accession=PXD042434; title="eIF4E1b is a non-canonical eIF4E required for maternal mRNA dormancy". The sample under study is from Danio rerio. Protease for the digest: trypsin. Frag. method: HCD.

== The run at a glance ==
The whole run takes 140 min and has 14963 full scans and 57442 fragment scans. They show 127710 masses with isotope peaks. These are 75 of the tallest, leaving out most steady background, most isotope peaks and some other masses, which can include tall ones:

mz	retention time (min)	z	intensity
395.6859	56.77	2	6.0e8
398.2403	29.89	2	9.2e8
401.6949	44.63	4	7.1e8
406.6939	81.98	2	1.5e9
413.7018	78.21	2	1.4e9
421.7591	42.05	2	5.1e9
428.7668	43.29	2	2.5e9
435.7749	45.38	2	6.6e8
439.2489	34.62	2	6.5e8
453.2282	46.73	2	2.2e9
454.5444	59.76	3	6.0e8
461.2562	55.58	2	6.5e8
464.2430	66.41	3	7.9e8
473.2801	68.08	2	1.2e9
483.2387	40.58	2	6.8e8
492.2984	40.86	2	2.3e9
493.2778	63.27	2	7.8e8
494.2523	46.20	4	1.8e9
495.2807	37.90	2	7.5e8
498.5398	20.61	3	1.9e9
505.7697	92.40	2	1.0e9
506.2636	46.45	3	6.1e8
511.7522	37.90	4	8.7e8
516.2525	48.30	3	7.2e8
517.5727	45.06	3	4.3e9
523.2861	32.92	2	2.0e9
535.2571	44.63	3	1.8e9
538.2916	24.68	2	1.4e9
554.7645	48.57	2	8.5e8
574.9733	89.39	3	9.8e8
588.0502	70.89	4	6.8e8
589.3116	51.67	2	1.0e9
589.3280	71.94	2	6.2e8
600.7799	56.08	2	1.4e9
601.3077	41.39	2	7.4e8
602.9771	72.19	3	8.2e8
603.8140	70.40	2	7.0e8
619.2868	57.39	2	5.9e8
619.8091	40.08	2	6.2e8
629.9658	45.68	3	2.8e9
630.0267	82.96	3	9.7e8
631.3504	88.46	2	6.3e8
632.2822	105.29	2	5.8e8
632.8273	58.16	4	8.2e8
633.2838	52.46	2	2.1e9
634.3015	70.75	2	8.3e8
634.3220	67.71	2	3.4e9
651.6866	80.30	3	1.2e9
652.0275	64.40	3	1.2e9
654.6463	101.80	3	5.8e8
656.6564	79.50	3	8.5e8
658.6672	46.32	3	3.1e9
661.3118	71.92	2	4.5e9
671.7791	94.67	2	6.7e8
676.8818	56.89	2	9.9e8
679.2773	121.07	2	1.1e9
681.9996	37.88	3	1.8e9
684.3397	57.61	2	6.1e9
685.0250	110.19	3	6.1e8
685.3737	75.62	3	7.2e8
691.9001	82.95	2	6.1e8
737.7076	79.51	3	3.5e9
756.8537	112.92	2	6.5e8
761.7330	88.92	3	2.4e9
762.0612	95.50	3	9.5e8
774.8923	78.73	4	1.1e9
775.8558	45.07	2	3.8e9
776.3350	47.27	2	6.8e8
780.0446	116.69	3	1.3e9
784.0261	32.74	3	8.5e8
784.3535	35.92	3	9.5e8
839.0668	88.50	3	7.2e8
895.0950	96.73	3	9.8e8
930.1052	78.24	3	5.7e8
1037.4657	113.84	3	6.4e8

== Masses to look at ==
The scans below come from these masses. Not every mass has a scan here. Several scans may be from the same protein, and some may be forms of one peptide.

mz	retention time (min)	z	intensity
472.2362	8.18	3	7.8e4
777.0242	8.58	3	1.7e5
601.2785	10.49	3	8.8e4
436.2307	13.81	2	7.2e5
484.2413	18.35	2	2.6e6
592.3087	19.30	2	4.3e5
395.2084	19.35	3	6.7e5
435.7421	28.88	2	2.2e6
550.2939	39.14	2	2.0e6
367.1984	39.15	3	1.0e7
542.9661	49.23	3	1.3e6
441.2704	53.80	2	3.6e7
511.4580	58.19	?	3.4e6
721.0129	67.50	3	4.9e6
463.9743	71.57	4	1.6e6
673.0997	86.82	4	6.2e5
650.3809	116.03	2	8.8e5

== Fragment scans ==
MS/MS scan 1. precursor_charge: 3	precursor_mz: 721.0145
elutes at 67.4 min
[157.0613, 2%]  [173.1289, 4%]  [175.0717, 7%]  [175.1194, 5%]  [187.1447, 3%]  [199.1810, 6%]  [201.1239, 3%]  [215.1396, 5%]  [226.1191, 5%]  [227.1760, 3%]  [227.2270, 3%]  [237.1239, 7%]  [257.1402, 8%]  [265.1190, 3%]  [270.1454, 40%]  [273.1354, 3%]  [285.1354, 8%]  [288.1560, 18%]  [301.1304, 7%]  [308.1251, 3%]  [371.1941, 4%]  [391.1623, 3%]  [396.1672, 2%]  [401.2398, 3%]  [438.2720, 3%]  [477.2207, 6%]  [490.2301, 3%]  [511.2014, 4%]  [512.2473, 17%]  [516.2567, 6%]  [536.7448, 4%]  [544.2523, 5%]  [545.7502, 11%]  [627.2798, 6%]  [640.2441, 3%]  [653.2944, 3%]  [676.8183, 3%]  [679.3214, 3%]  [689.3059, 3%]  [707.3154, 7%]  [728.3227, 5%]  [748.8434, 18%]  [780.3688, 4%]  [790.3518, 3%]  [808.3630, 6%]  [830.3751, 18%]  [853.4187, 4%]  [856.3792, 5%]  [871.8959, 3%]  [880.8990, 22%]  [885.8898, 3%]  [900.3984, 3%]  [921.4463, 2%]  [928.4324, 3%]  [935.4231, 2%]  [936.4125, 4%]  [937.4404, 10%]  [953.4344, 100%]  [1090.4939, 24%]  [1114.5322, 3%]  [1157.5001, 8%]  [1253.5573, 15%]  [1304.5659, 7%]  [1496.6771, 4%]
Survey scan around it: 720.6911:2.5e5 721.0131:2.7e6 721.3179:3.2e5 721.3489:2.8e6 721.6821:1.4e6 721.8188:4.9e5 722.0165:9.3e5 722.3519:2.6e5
Identified fragments:
175.1194,y1
512.2473,y4
627.2798,y5
728.3227,y6
856.3792,y7
953.4344,y8
477.2207,y8++
1090.4939,y9
545.7502,y9++
1253.5573,y10
676.8183,y11++
1496.6771,y13
748.8434,y13++
830.3751,y14++
880.8990,y15++
937.4404,y16++
175.0717,b2
288.1560,b3
401.2398,b4
935.4231,y8-H2O
936.4125,y8-NH3
536.7448,y9-H2O++
871.8959,y15-H2O++
928.4324,y16-H2O++
157.0613,b2-H2O
270.1454,b3-H2O
173.1289,internal-SI-CO
187.1447,internal-LT-CO
199.1810,internal-IL-CO
201.1239,internal-SI
215.1396,internal-LT
226.1191,internal-PQ
227.1760,internal-IL
237.1239,internal-TY-CO
265.1190,internal-TY
273.1354,internal-YH-CO
301.1304,internal-YH
308.1251,internal-YGS
What it could be:
1. SSILTYGSVYHPQTDYSSR	99%

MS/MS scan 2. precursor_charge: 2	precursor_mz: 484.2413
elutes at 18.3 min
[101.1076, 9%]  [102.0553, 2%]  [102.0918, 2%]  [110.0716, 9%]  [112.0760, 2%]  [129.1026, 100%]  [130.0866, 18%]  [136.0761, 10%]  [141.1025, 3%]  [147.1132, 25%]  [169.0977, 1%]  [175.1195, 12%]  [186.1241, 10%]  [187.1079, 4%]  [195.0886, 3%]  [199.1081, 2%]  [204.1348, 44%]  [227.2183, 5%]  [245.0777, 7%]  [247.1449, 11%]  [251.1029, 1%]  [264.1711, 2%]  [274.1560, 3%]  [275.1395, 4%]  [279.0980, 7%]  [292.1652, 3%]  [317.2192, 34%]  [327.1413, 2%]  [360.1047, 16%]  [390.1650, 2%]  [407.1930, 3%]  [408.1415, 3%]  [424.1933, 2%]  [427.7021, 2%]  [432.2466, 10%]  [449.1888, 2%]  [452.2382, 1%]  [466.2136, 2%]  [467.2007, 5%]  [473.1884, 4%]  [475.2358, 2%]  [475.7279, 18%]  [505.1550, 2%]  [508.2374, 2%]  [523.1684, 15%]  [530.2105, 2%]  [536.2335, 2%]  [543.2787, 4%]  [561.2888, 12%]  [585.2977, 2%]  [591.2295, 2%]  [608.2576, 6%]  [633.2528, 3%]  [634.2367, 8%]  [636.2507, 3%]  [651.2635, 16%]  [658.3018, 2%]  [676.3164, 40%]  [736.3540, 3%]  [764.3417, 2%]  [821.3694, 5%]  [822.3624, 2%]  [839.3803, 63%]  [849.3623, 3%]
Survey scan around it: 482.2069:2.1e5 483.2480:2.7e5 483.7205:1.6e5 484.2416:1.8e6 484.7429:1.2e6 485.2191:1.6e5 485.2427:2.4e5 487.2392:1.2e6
Identified fragments:
147.1132,y1
204.1348,y2
317.2192,y3
432.2466,y4
561.2888,y5
676.3164,y6
839.3803,y7
292.1652,b2
407.1930,b3
536.2335,b4
651.2635,b5
764.3417,b6
821.3694,b7
129.1026,y1-H2O
130.0866,y1-NH3
186.1241,y2-H2O
187.1079,y2-NH3
543.2787,y5-H2O
658.3018,y6-H2O
274.1560,b2-H2O
275.1395,b2-NH3
390.1650,b3-NH3
633.2528,b5-H2O
634.2367,b5-NH3
101.1076,a1
264.1711,a2
508.2374,a4
736.3540,a6
475.2358,prec-H2O++
475.7279,prec-NH3++
245.0777,internal-DE
251.1029,internal-YD-CO
279.0980,internal-YD
360.1047,internal-DED
408.1415,internal-YDE
473.1884,internal-DEDL
523.1684,internal-YDED
102.0553,Imm-E
136.0761,Imm-Y
What it could be:
1. KYDEDLGK	99%

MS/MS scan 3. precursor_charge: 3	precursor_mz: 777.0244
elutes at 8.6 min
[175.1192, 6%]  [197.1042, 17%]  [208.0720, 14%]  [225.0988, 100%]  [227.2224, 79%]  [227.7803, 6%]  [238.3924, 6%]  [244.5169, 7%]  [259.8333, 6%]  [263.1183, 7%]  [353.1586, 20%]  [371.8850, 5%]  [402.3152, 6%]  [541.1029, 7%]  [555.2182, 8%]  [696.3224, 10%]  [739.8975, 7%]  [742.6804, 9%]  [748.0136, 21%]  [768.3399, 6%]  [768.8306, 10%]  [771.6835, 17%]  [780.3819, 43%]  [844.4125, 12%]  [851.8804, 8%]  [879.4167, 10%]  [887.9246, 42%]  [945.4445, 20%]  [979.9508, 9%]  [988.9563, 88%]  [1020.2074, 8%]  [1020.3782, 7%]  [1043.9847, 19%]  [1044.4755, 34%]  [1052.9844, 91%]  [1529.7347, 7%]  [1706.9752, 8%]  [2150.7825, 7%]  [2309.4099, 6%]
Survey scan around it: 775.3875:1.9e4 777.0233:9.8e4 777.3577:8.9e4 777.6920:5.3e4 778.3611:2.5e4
Identified fragments:
175.1192,y1
780.3819,y15++
844.4125,y16++
887.9246,y17++
945.4445,y18++
988.9563,y19++
1052.9844,y20++
748.0136,y21+++
225.0988,b2
353.1586,b3
555.2182,b5
879.4167,y17-NH3++
979.9508,y19-H2O++
1043.9847,y20-H2O++
1044.4755,y20-NH3++
197.1042,a2
What it could be:
1. SHQSDSQPTSSTR[Methyl]GSSHTSANR	30%

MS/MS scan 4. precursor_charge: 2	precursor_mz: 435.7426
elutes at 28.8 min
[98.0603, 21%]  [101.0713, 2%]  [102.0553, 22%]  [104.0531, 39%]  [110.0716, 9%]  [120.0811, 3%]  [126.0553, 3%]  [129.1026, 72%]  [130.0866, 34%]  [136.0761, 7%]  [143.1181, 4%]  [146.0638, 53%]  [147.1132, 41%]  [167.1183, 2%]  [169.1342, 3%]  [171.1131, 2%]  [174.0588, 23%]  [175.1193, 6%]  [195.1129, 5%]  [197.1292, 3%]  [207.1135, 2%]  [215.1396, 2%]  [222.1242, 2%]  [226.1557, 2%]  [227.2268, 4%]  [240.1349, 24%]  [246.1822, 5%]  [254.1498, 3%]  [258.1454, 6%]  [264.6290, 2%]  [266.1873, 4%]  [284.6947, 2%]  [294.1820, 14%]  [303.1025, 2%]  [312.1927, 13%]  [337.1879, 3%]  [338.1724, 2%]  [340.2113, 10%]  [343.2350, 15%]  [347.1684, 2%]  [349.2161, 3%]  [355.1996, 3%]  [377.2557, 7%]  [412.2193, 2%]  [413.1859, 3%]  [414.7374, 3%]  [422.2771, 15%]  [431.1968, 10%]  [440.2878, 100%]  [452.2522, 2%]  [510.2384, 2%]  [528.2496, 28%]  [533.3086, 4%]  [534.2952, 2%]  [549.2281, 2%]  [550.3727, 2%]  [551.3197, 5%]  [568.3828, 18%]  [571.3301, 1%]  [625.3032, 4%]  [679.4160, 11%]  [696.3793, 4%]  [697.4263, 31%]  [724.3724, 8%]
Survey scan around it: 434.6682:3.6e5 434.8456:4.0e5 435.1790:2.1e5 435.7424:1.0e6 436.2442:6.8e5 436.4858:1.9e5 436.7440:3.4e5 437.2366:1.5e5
Identified fragments:
147.1132,y1
246.1822,y2
343.2350,y3
440.2878,y4
568.3828,y5
284.6947,y5++
697.4263,y6
349.2161,y6++
174.0588,b1
303.1025,b2
431.1968,b3
528.2496,b4
264.6290,b4++
625.3032,b5
724.3724,b6
129.1026,y1-H2O
130.0866,y1-NH3
422.2771,y4-H2O
679.4160,y6-H2O
340.2113,y6-H2O++
413.1859,b3-H2O
510.2384,b4-H2O
146.0638,a1
696.3793,a6
167.1183,internal-PP-CO
169.1342,internal-PV-CO
195.1129,internal-PP
197.1292,internal-PV
226.1557,internal-KP
240.1349,internal-EK-H2O
258.1454,internal-EK
294.1820,internal-PPV
337.1879,internal-EKP-H2O
355.1996,internal-EKP
452.2522,internal-EKPP
102.0553,Imm-E
104.0531,Imm-M
What it could be:
1. [Acetyl]-MEKPPVK	99%

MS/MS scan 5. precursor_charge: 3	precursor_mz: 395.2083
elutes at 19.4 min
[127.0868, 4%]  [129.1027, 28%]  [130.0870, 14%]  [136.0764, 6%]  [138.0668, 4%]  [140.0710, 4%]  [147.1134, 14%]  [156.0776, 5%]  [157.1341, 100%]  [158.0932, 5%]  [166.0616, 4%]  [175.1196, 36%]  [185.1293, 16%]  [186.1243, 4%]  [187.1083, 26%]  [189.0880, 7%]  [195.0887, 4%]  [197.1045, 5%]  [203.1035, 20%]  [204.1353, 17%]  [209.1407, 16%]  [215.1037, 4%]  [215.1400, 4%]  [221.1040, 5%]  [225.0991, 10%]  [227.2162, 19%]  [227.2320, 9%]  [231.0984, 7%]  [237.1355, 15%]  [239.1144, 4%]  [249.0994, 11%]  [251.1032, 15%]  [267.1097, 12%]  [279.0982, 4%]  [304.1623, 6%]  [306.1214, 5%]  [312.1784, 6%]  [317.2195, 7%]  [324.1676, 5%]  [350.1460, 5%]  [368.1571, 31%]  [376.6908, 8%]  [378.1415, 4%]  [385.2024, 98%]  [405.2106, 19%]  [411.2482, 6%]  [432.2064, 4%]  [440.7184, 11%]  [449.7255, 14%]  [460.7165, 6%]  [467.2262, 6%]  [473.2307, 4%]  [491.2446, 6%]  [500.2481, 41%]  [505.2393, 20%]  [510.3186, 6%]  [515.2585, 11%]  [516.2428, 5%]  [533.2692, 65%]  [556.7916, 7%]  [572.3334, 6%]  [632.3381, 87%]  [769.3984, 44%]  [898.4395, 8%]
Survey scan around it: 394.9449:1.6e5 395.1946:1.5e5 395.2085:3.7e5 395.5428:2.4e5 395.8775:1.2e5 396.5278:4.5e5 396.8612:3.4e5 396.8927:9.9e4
Identified fragments:
175.1196,y1
304.1623,y2
405.2106,y3
533.2692,y4
632.3381,y5
769.3984,y6
385.2024,y6++
898.4395,y7
449.7255,y7++
500.2481,y8++
556.7916,y9++
185.1293,b2
158.0932,y1-NH3
515.2585,y4-H2O
516.2428,y4-NH3
376.6908,y6-NH3++
440.7184,y7-H2O++
491.2446,y8-H2O++
157.1341,a2
203.1035,internal-TE-CO
209.1407,internal-HV-CO
215.1400,internal-LT
231.0984,internal-TE
237.1355,internal-HV
239.1144,internal-EH-CO
249.0994,internal-EH-H2O
267.1097,internal-EH
350.1460,internal-TEH-H2O
368.1571,internal-TEH
467.2262,internal-TEHV
What it could be:
1. ALTEHVQTER	99%

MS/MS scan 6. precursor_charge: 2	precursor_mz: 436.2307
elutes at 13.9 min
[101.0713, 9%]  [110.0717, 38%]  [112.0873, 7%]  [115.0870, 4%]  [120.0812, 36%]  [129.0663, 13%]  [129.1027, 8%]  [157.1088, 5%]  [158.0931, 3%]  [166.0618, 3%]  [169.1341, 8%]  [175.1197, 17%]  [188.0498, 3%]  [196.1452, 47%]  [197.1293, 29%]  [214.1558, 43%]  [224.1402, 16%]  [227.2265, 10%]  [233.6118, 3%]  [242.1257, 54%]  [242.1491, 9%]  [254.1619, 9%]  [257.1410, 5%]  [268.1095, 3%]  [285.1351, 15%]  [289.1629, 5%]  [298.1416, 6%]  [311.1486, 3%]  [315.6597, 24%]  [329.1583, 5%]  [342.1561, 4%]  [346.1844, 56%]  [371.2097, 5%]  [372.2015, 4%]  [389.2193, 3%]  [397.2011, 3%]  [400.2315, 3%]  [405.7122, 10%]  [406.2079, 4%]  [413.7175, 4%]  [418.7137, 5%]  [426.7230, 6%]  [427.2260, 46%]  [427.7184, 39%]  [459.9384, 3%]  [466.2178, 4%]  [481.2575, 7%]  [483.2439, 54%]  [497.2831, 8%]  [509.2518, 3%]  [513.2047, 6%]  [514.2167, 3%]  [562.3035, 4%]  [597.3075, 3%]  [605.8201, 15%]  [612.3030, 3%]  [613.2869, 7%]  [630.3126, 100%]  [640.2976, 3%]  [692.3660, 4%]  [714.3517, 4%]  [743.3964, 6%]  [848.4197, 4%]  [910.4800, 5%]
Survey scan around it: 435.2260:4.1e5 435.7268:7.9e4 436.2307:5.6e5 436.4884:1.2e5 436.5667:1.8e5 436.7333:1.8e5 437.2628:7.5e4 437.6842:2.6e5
Identified fragments:
175.1197,y1
289.1629,y2
346.1844,y3
483.2439,y4
242.1257,y4++
630.3126,y5
315.6597,y5++
743.3964,y6
372.2015,y6++
242.1491,b2
389.2193,b3
157.1088,y1-H2O
158.0931,y1-NH3
329.1583,y3-NH3
466.2178,y4-NH3
233.6118,y4-NH3++
613.2869,y5-NH3
224.1402,b2-H2O
371.2097,b3-H2O
509.2518,b4-NH3
101.0713,a1
214.1558,a2
427.2260,prec-H2O++
427.7184,prec-NH3++
257.1410,internal-FH-CO
285.1351,internal-FH
342.1561,internal-FHG
110.0717,Imm-H
112.0873,Imm-R-NH3
120.0812,Imm-F
What it could be:
1. QIFHGNR	99%

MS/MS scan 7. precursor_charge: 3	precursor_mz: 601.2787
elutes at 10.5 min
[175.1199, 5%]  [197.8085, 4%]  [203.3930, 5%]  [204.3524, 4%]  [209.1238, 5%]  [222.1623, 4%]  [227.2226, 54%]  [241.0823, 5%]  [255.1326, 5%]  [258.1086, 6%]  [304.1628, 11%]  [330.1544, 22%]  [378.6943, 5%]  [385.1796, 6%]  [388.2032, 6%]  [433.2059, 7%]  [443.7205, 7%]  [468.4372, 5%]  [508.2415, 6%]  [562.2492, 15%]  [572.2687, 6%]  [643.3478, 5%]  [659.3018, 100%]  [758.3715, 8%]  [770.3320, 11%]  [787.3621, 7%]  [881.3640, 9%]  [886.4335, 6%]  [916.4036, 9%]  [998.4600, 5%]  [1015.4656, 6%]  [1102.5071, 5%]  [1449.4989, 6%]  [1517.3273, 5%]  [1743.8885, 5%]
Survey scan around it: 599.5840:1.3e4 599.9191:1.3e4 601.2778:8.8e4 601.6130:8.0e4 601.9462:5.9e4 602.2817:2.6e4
Identified fragments:
175.1199,y1
304.1628,y2
433.2059,y3
562.2492,y4
659.3018,y5
330.1544,y5++
787.3621,y6
916.4036,y7
643.3478,b5
758.3715,b6
886.4335,b7
443.7205,b7++
1015.4656,b8
508.2415,b8++
572.2687,b9++
770.3320,y6-NH3
385.1796,y6-H2O++
258.1086,internal-QE
What it could be:
1. KKQEEDQEQPEEER	99%

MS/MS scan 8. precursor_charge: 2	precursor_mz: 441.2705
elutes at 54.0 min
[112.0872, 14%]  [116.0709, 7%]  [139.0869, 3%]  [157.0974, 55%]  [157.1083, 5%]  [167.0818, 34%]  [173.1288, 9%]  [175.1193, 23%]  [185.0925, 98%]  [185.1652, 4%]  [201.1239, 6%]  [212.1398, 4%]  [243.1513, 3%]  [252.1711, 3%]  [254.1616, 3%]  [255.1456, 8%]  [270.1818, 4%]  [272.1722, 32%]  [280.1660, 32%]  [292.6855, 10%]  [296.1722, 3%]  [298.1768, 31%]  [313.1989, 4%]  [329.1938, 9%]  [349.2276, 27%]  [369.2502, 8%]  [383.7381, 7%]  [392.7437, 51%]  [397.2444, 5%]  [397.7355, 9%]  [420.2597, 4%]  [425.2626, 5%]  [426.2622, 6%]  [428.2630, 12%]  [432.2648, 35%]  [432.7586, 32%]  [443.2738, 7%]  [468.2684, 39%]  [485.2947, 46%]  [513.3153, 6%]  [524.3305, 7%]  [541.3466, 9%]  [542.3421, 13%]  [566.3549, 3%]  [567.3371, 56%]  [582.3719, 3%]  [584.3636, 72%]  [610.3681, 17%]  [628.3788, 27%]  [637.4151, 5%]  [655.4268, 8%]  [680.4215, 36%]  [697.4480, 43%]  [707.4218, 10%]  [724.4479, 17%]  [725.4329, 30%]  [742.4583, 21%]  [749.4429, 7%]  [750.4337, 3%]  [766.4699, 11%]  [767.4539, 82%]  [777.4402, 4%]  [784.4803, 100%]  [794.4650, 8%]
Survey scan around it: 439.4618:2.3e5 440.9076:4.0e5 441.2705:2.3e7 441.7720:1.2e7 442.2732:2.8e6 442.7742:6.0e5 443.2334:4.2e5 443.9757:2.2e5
Identified fragments:
175.1193,y1
272.1722,y2
485.2947,y4
243.1513,y4++
584.3636,y5
292.6855,y5++
697.4480,y6
349.2276,y6++
185.0925,b2
298.1768,b3
397.2444,b4
610.3681,b6
707.4218,b7
157.1083,y1-H2O
254.1616,y2-H2O
255.1456,y2-NH3
468.2684,y4-NH3
567.3371,y5-NH3
680.4215,y6-NH3
167.0818,b2-H2O
280.1660,b3-H2O
157.0974,a2
270.1818,a3
369.2502,a4
582.3719,a6
432.2648,prec-H2O++
432.7586,prec-NH3++
313.1989,internal-VGR
112.0872,Imm-R-NH3
What it could be:
1. SPIVGRPR	75%

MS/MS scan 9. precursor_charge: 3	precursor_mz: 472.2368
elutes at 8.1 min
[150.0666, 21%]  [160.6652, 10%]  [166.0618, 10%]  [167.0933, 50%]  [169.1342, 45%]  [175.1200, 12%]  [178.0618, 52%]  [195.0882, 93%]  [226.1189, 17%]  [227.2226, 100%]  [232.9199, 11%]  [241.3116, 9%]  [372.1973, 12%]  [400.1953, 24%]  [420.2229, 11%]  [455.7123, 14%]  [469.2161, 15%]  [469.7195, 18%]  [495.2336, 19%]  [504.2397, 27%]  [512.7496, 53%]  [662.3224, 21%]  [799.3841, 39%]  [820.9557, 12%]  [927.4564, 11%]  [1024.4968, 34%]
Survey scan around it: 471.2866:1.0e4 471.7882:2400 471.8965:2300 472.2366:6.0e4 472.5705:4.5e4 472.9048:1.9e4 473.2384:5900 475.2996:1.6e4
Identified fragments:
175.1200,y1
420.2229,y4
662.3224,y6
799.3841,y7
400.1953,y7++
1024.4968,y9
512.7496,y9++
195.0882,b2
455.7123,y8-NH3++
504.2397,y9-NH3++
167.0933,a2
226.1189,internal-PQ
What it could be:
1. GHPVPQHNQGSTR	99%

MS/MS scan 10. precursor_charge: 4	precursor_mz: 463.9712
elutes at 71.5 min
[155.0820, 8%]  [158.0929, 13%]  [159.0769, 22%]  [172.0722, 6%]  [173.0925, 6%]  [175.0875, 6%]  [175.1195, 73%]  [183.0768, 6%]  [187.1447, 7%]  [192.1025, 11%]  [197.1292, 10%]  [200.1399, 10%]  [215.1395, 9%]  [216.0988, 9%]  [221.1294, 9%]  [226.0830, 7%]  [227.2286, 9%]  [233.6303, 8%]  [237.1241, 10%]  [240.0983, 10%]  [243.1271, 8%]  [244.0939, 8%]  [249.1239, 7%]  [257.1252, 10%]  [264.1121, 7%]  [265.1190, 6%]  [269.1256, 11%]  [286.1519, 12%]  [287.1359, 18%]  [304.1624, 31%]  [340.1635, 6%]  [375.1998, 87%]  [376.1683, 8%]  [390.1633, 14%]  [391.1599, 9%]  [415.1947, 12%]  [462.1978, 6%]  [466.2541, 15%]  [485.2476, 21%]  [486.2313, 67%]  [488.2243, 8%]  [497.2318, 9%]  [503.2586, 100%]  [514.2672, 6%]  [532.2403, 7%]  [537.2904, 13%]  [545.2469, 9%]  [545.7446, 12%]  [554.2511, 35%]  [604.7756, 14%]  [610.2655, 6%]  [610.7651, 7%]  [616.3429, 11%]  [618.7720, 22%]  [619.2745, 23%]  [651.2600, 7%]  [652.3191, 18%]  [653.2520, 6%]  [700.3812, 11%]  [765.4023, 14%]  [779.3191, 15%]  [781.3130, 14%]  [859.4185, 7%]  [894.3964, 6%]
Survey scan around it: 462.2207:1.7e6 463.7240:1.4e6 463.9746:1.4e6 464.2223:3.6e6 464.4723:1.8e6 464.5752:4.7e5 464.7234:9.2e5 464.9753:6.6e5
Identified fragments: -
What it could be: unknown

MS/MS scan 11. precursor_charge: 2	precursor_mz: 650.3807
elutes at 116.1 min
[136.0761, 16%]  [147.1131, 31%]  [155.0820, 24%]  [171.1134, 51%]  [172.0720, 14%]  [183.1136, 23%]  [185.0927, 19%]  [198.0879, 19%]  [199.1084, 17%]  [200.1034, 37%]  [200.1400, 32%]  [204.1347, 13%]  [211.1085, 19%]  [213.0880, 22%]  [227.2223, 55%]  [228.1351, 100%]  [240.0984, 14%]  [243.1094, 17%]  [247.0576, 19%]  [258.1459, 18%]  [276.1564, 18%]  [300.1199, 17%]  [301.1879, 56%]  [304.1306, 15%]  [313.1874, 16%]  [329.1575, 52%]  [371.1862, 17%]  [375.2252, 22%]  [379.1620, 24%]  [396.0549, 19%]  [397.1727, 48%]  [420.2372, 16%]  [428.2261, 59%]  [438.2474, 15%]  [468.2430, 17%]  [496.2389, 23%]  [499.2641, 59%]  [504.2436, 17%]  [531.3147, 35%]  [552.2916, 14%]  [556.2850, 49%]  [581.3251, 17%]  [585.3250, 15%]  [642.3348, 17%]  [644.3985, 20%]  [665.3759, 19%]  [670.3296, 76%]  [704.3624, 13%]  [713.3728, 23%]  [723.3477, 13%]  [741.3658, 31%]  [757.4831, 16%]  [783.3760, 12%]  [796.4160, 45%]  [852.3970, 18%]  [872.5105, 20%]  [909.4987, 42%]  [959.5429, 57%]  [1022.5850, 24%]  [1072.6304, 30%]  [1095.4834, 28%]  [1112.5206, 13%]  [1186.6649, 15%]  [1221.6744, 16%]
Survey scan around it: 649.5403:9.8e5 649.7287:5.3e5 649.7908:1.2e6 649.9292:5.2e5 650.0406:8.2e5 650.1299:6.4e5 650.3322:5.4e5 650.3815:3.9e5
Identified fragments:
147.1131,y1
276.1564,y2
375.2252,y3
531.3147,y5
644.3985,y6
757.4831,y7
872.5105,y8
959.5429,y9
1072.6304,y10
1186.6649,y11
228.1351,b2
258.1459,y2-H2O
585.3250,y11-NH3++
211.1085,b2-NH3
200.1400,a2
What it could be:
1. INLSDLLGVVEK	99%

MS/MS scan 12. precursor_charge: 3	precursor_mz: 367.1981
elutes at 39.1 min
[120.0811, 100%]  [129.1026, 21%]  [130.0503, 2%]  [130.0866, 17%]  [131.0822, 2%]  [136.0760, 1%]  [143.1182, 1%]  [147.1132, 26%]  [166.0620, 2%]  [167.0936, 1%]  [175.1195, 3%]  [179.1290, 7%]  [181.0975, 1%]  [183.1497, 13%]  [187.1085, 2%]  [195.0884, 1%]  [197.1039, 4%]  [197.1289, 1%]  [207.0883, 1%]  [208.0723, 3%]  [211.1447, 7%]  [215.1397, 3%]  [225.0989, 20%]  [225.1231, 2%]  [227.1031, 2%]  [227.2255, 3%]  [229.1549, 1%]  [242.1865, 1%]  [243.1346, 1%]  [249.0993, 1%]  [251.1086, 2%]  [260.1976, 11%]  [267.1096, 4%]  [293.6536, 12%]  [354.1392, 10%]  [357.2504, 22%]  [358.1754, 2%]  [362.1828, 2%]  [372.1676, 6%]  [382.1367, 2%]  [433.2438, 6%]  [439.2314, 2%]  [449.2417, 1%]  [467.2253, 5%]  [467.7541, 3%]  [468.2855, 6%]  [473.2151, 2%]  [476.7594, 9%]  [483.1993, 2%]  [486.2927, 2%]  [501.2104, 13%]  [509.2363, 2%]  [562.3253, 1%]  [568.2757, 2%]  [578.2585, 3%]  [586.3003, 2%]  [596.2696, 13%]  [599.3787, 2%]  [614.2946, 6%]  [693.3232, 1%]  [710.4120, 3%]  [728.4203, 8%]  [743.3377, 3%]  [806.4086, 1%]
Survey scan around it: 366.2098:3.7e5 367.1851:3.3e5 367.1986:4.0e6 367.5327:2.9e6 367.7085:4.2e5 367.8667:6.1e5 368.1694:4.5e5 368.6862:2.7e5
Identified fragments:
147.1132,y1
260.1976,y2
357.2504,y3
179.1290,y3++
486.2927,y4
599.3787,y5
728.4203,y6
433.2438,y7++
476.7594,y8++
372.1676,b3
501.2104,b4
251.1086,b4++
614.2946,b5
743.3377,b6
129.1026,y1-H2O
130.0866,y1-NH3
242.1865,y2-H2O
468.2855,y4-H2O
710.4120,y6-H2O
467.7541,y8-H2O++
483.1993,b4-H2O
473.2151,a4
586.3003,a5
183.1497,internal-PL-CO
197.1039,internal-SH-CO
207.0883,internal-SH-H2O
211.1447,internal-PL
215.1397,internal-EL-CO
225.0989,internal-SH
225.1231,internal-EL-H2O
227.1031,internal-EP
243.1346,internal-EL
249.0993,internal-HE-H2O
267.1096,internal-HE
354.1392,internal-SHE
467.2253,internal-SHEL
509.2363,internal-HELE
120.0811,Imm-F
What it could be:
1. FSHELEPLK	99%

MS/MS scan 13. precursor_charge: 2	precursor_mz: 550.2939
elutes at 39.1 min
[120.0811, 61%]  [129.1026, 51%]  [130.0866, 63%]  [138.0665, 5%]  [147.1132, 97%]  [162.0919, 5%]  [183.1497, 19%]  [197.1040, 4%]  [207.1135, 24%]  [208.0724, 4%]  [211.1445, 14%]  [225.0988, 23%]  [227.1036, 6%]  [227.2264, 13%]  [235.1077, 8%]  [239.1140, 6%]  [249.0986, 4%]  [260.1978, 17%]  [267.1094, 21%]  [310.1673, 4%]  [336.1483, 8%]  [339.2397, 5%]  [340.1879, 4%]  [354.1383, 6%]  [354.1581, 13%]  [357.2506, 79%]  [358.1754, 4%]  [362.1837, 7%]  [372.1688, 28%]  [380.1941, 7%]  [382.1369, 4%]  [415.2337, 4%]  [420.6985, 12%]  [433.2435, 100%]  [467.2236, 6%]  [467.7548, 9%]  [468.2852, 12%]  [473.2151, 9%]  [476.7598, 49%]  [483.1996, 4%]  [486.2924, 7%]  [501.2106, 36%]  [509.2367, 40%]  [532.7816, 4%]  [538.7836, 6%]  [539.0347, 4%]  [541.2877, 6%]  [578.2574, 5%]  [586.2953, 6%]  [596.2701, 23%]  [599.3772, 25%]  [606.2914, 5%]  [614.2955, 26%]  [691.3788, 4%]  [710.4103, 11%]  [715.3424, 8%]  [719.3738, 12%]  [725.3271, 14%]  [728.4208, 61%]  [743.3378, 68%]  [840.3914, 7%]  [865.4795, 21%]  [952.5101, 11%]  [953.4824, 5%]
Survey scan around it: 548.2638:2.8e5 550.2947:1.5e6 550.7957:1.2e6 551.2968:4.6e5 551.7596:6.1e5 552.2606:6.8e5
The same neutral mass as scan 12, at another charge and at about the same time. The peaks in common include that scan's y1, y2, y3, y4, y5, y6, y7++ and y8++.
Identified fragments:
147.1132,y1
260.1978,y2
357.2506,y3
486.2924,y4
599.3772,y5
728.4208,y6
865.4795,y7
433.2435,y7++
952.5101,y8
476.7598,y8++
235.1077,b2
372.1688,b3
501.2106,b4
614.2955,b5
743.3378,b6
840.3914,b7
420.6985,b7++
953.4824,b8
129.1026,y1-H2O
130.0866,y1-NH3
339.2397,y3-H2O
468.2852,y4-H2O
710.4103,y6-H2O
467.7548,y8-H2O++
354.1581,b3-H2O
483.1996,b4-H2O
725.3271,b6-H2O
207.1135,a2
473.2151,a4
715.3424,a6
541.2877,prec-H2O++
183.1497,internal-PL-CO
197.1040,internal-SH-CO
211.1445,internal-PL
225.0988,internal-SH
227.1036,internal-EP
239.1140,internal-HE-CO
249.0986,internal-HE-H2O
267.1094,internal-HE
340.1879,internal-LEP
362.1837,internal-HEL-H2O
380.1941,internal-HEL
467.2236,internal-SHEL
509.2367,internal-HELE
120.0811,Imm-F
What it could be:
1. FSHELEPLK	99%

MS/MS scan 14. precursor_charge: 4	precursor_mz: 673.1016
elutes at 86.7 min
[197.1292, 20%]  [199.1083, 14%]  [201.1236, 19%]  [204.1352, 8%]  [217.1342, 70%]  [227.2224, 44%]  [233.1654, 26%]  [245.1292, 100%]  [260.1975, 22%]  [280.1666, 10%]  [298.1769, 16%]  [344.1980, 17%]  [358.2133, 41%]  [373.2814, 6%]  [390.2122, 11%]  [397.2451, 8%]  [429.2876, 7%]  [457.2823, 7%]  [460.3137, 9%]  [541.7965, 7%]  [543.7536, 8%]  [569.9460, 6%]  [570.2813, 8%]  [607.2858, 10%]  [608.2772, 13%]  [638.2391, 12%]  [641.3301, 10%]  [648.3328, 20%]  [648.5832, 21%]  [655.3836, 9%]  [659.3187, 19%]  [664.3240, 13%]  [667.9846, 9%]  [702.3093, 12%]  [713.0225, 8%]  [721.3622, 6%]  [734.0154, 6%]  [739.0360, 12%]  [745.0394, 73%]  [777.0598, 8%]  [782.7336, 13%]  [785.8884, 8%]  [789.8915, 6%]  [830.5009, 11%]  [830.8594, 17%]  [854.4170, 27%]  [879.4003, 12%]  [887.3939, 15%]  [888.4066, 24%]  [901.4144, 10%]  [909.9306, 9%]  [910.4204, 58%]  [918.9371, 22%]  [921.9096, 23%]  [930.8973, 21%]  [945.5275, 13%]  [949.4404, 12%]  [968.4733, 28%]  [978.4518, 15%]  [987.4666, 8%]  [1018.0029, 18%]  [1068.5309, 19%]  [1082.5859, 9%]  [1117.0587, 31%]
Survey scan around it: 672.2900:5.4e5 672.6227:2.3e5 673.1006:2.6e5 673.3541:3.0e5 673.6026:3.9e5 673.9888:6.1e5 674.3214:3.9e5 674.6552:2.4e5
Identified fragments:
260.1975,y2
373.2814,y3
460.3137,y4
830.5009,y7
945.5275,y8
1082.5859,y9
541.7965,y9++
721.3622,y12++
785.8884,y13++
854.4170,y14++
569.9460,y14+++
918.9371,y15++
968.4733,y16++
1018.0029,y17++
1068.5309,y18++
1117.0587,y19++
745.0394,y19+++
782.7336,y20+++
197.1292,b2
344.1980,b3
457.2823,b4
655.3836,b6
648.3328,y11-NH3++
909.9306,y15-H2O++
910.4204,y15-NH3++
429.2876,a4
280.1666,internal-PTV-H2O
298.1769,internal-PTV
358.2133,internal-PFL
397.2451,internal-PTVV
570.2813,y14+++ 13C
What it could be:
1. VPFLPTVVEHEETEHDEQLSIIK	99%

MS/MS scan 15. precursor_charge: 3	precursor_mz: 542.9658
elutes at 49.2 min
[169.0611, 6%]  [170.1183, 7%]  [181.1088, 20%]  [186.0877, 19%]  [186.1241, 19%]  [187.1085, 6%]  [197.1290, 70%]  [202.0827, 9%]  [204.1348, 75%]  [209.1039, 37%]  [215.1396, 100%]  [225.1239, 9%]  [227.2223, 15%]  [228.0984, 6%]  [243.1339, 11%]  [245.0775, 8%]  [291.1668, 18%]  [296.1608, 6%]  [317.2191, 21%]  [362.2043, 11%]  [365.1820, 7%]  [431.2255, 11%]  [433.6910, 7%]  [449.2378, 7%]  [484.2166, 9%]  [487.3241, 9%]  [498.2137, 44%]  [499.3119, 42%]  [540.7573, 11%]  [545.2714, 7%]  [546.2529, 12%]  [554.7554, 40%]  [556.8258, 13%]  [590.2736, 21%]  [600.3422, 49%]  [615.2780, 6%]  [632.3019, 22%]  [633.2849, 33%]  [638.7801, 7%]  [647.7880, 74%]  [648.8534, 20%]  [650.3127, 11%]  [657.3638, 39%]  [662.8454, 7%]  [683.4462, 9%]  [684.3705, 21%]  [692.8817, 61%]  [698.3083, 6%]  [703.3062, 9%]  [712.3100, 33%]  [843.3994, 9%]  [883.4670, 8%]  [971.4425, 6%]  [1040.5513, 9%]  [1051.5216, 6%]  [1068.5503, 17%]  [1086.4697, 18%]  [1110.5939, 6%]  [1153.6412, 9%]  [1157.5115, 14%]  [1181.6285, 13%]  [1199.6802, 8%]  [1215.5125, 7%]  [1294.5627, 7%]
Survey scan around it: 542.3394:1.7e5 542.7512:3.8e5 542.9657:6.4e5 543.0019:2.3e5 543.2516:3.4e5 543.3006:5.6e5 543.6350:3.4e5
Identified fragments:
204.1348,y2
317.2191,y3
487.3241,y5
683.4462,y7
499.3119,y10++
556.8258,y11++
1199.6802,y12
600.3422,y12++
657.3638,y13++
692.8817,y14++
243.1339,b2
186.1241,y2-H2O
187.1085,y2-NH3
648.8534,y13-NH3++
684.3705,y14-NH3++
225.1239,b2-H2O
296.1608,b3-H2O
215.1396,a2
186.0877,internal-AN
197.1290,internal-PV
202.0827,internal-NS
What it could be:
1. EIANSDGTRPVGLLGK	99%

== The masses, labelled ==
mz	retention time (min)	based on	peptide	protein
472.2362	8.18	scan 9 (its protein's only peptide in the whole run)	GHPVPQHNQGSTR	rftn2 (rests on one peptide)
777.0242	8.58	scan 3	SHQSDSQPTSSTR[Methyl]GSSHTSANR (only a guess)	spats2, if the peptide is right
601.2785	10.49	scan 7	KKQEEDQEQPEEER	ddx24
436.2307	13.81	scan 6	QIFHGNR	spats2
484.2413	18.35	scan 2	KYDEDLGK	spats2
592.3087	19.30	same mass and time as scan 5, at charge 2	ALTEHVQTER	ddx24
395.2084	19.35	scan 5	ALTEHVQTER	ddx24
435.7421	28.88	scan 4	[Acetyl]-MEKPPVK	pdxdc1
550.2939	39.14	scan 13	FSHELEPLK	spats2
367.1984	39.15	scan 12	FSHELEPLK	spats2
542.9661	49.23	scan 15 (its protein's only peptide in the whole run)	EIANSDGTRPVGLLGK	rbm22 (rests on one peptide)
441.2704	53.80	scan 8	SPIVGRPR (uncertain)	-
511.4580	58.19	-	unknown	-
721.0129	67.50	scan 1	SSILTYGSVYHPQTDYSSR	spats2
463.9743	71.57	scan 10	unknown	-
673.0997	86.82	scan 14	VPFLPTVVEHEETEHDEQLSIIK	si:dkey-251i10.3
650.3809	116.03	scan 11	INLSDLLGVVEK	si:dkey-251i10.3

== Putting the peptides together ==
- Scans 1, 2, 6, 12 and 13: 4 peptides of Spermatogenesis-associated serine-rich protein 2 (spats2, A2VD26). These scans cover residues 308-315, 319-346 and 380-386 of its 460 residues. Scan 3 may belong here too.
- Scans 5 and 7: 2 peptides of ATP-dependent RNA helicase (ddx24, A0A8M1RMN7). These scans cover residues 65-74 and 156-169 of its 803 residues.
- Scans 11 and 14: 2 peptides of Si:dkey-251i10.3 (si:dkey-251i10.3, A2CEY8). These scans cover residues 95-106 and 575-597 of its 785 residues.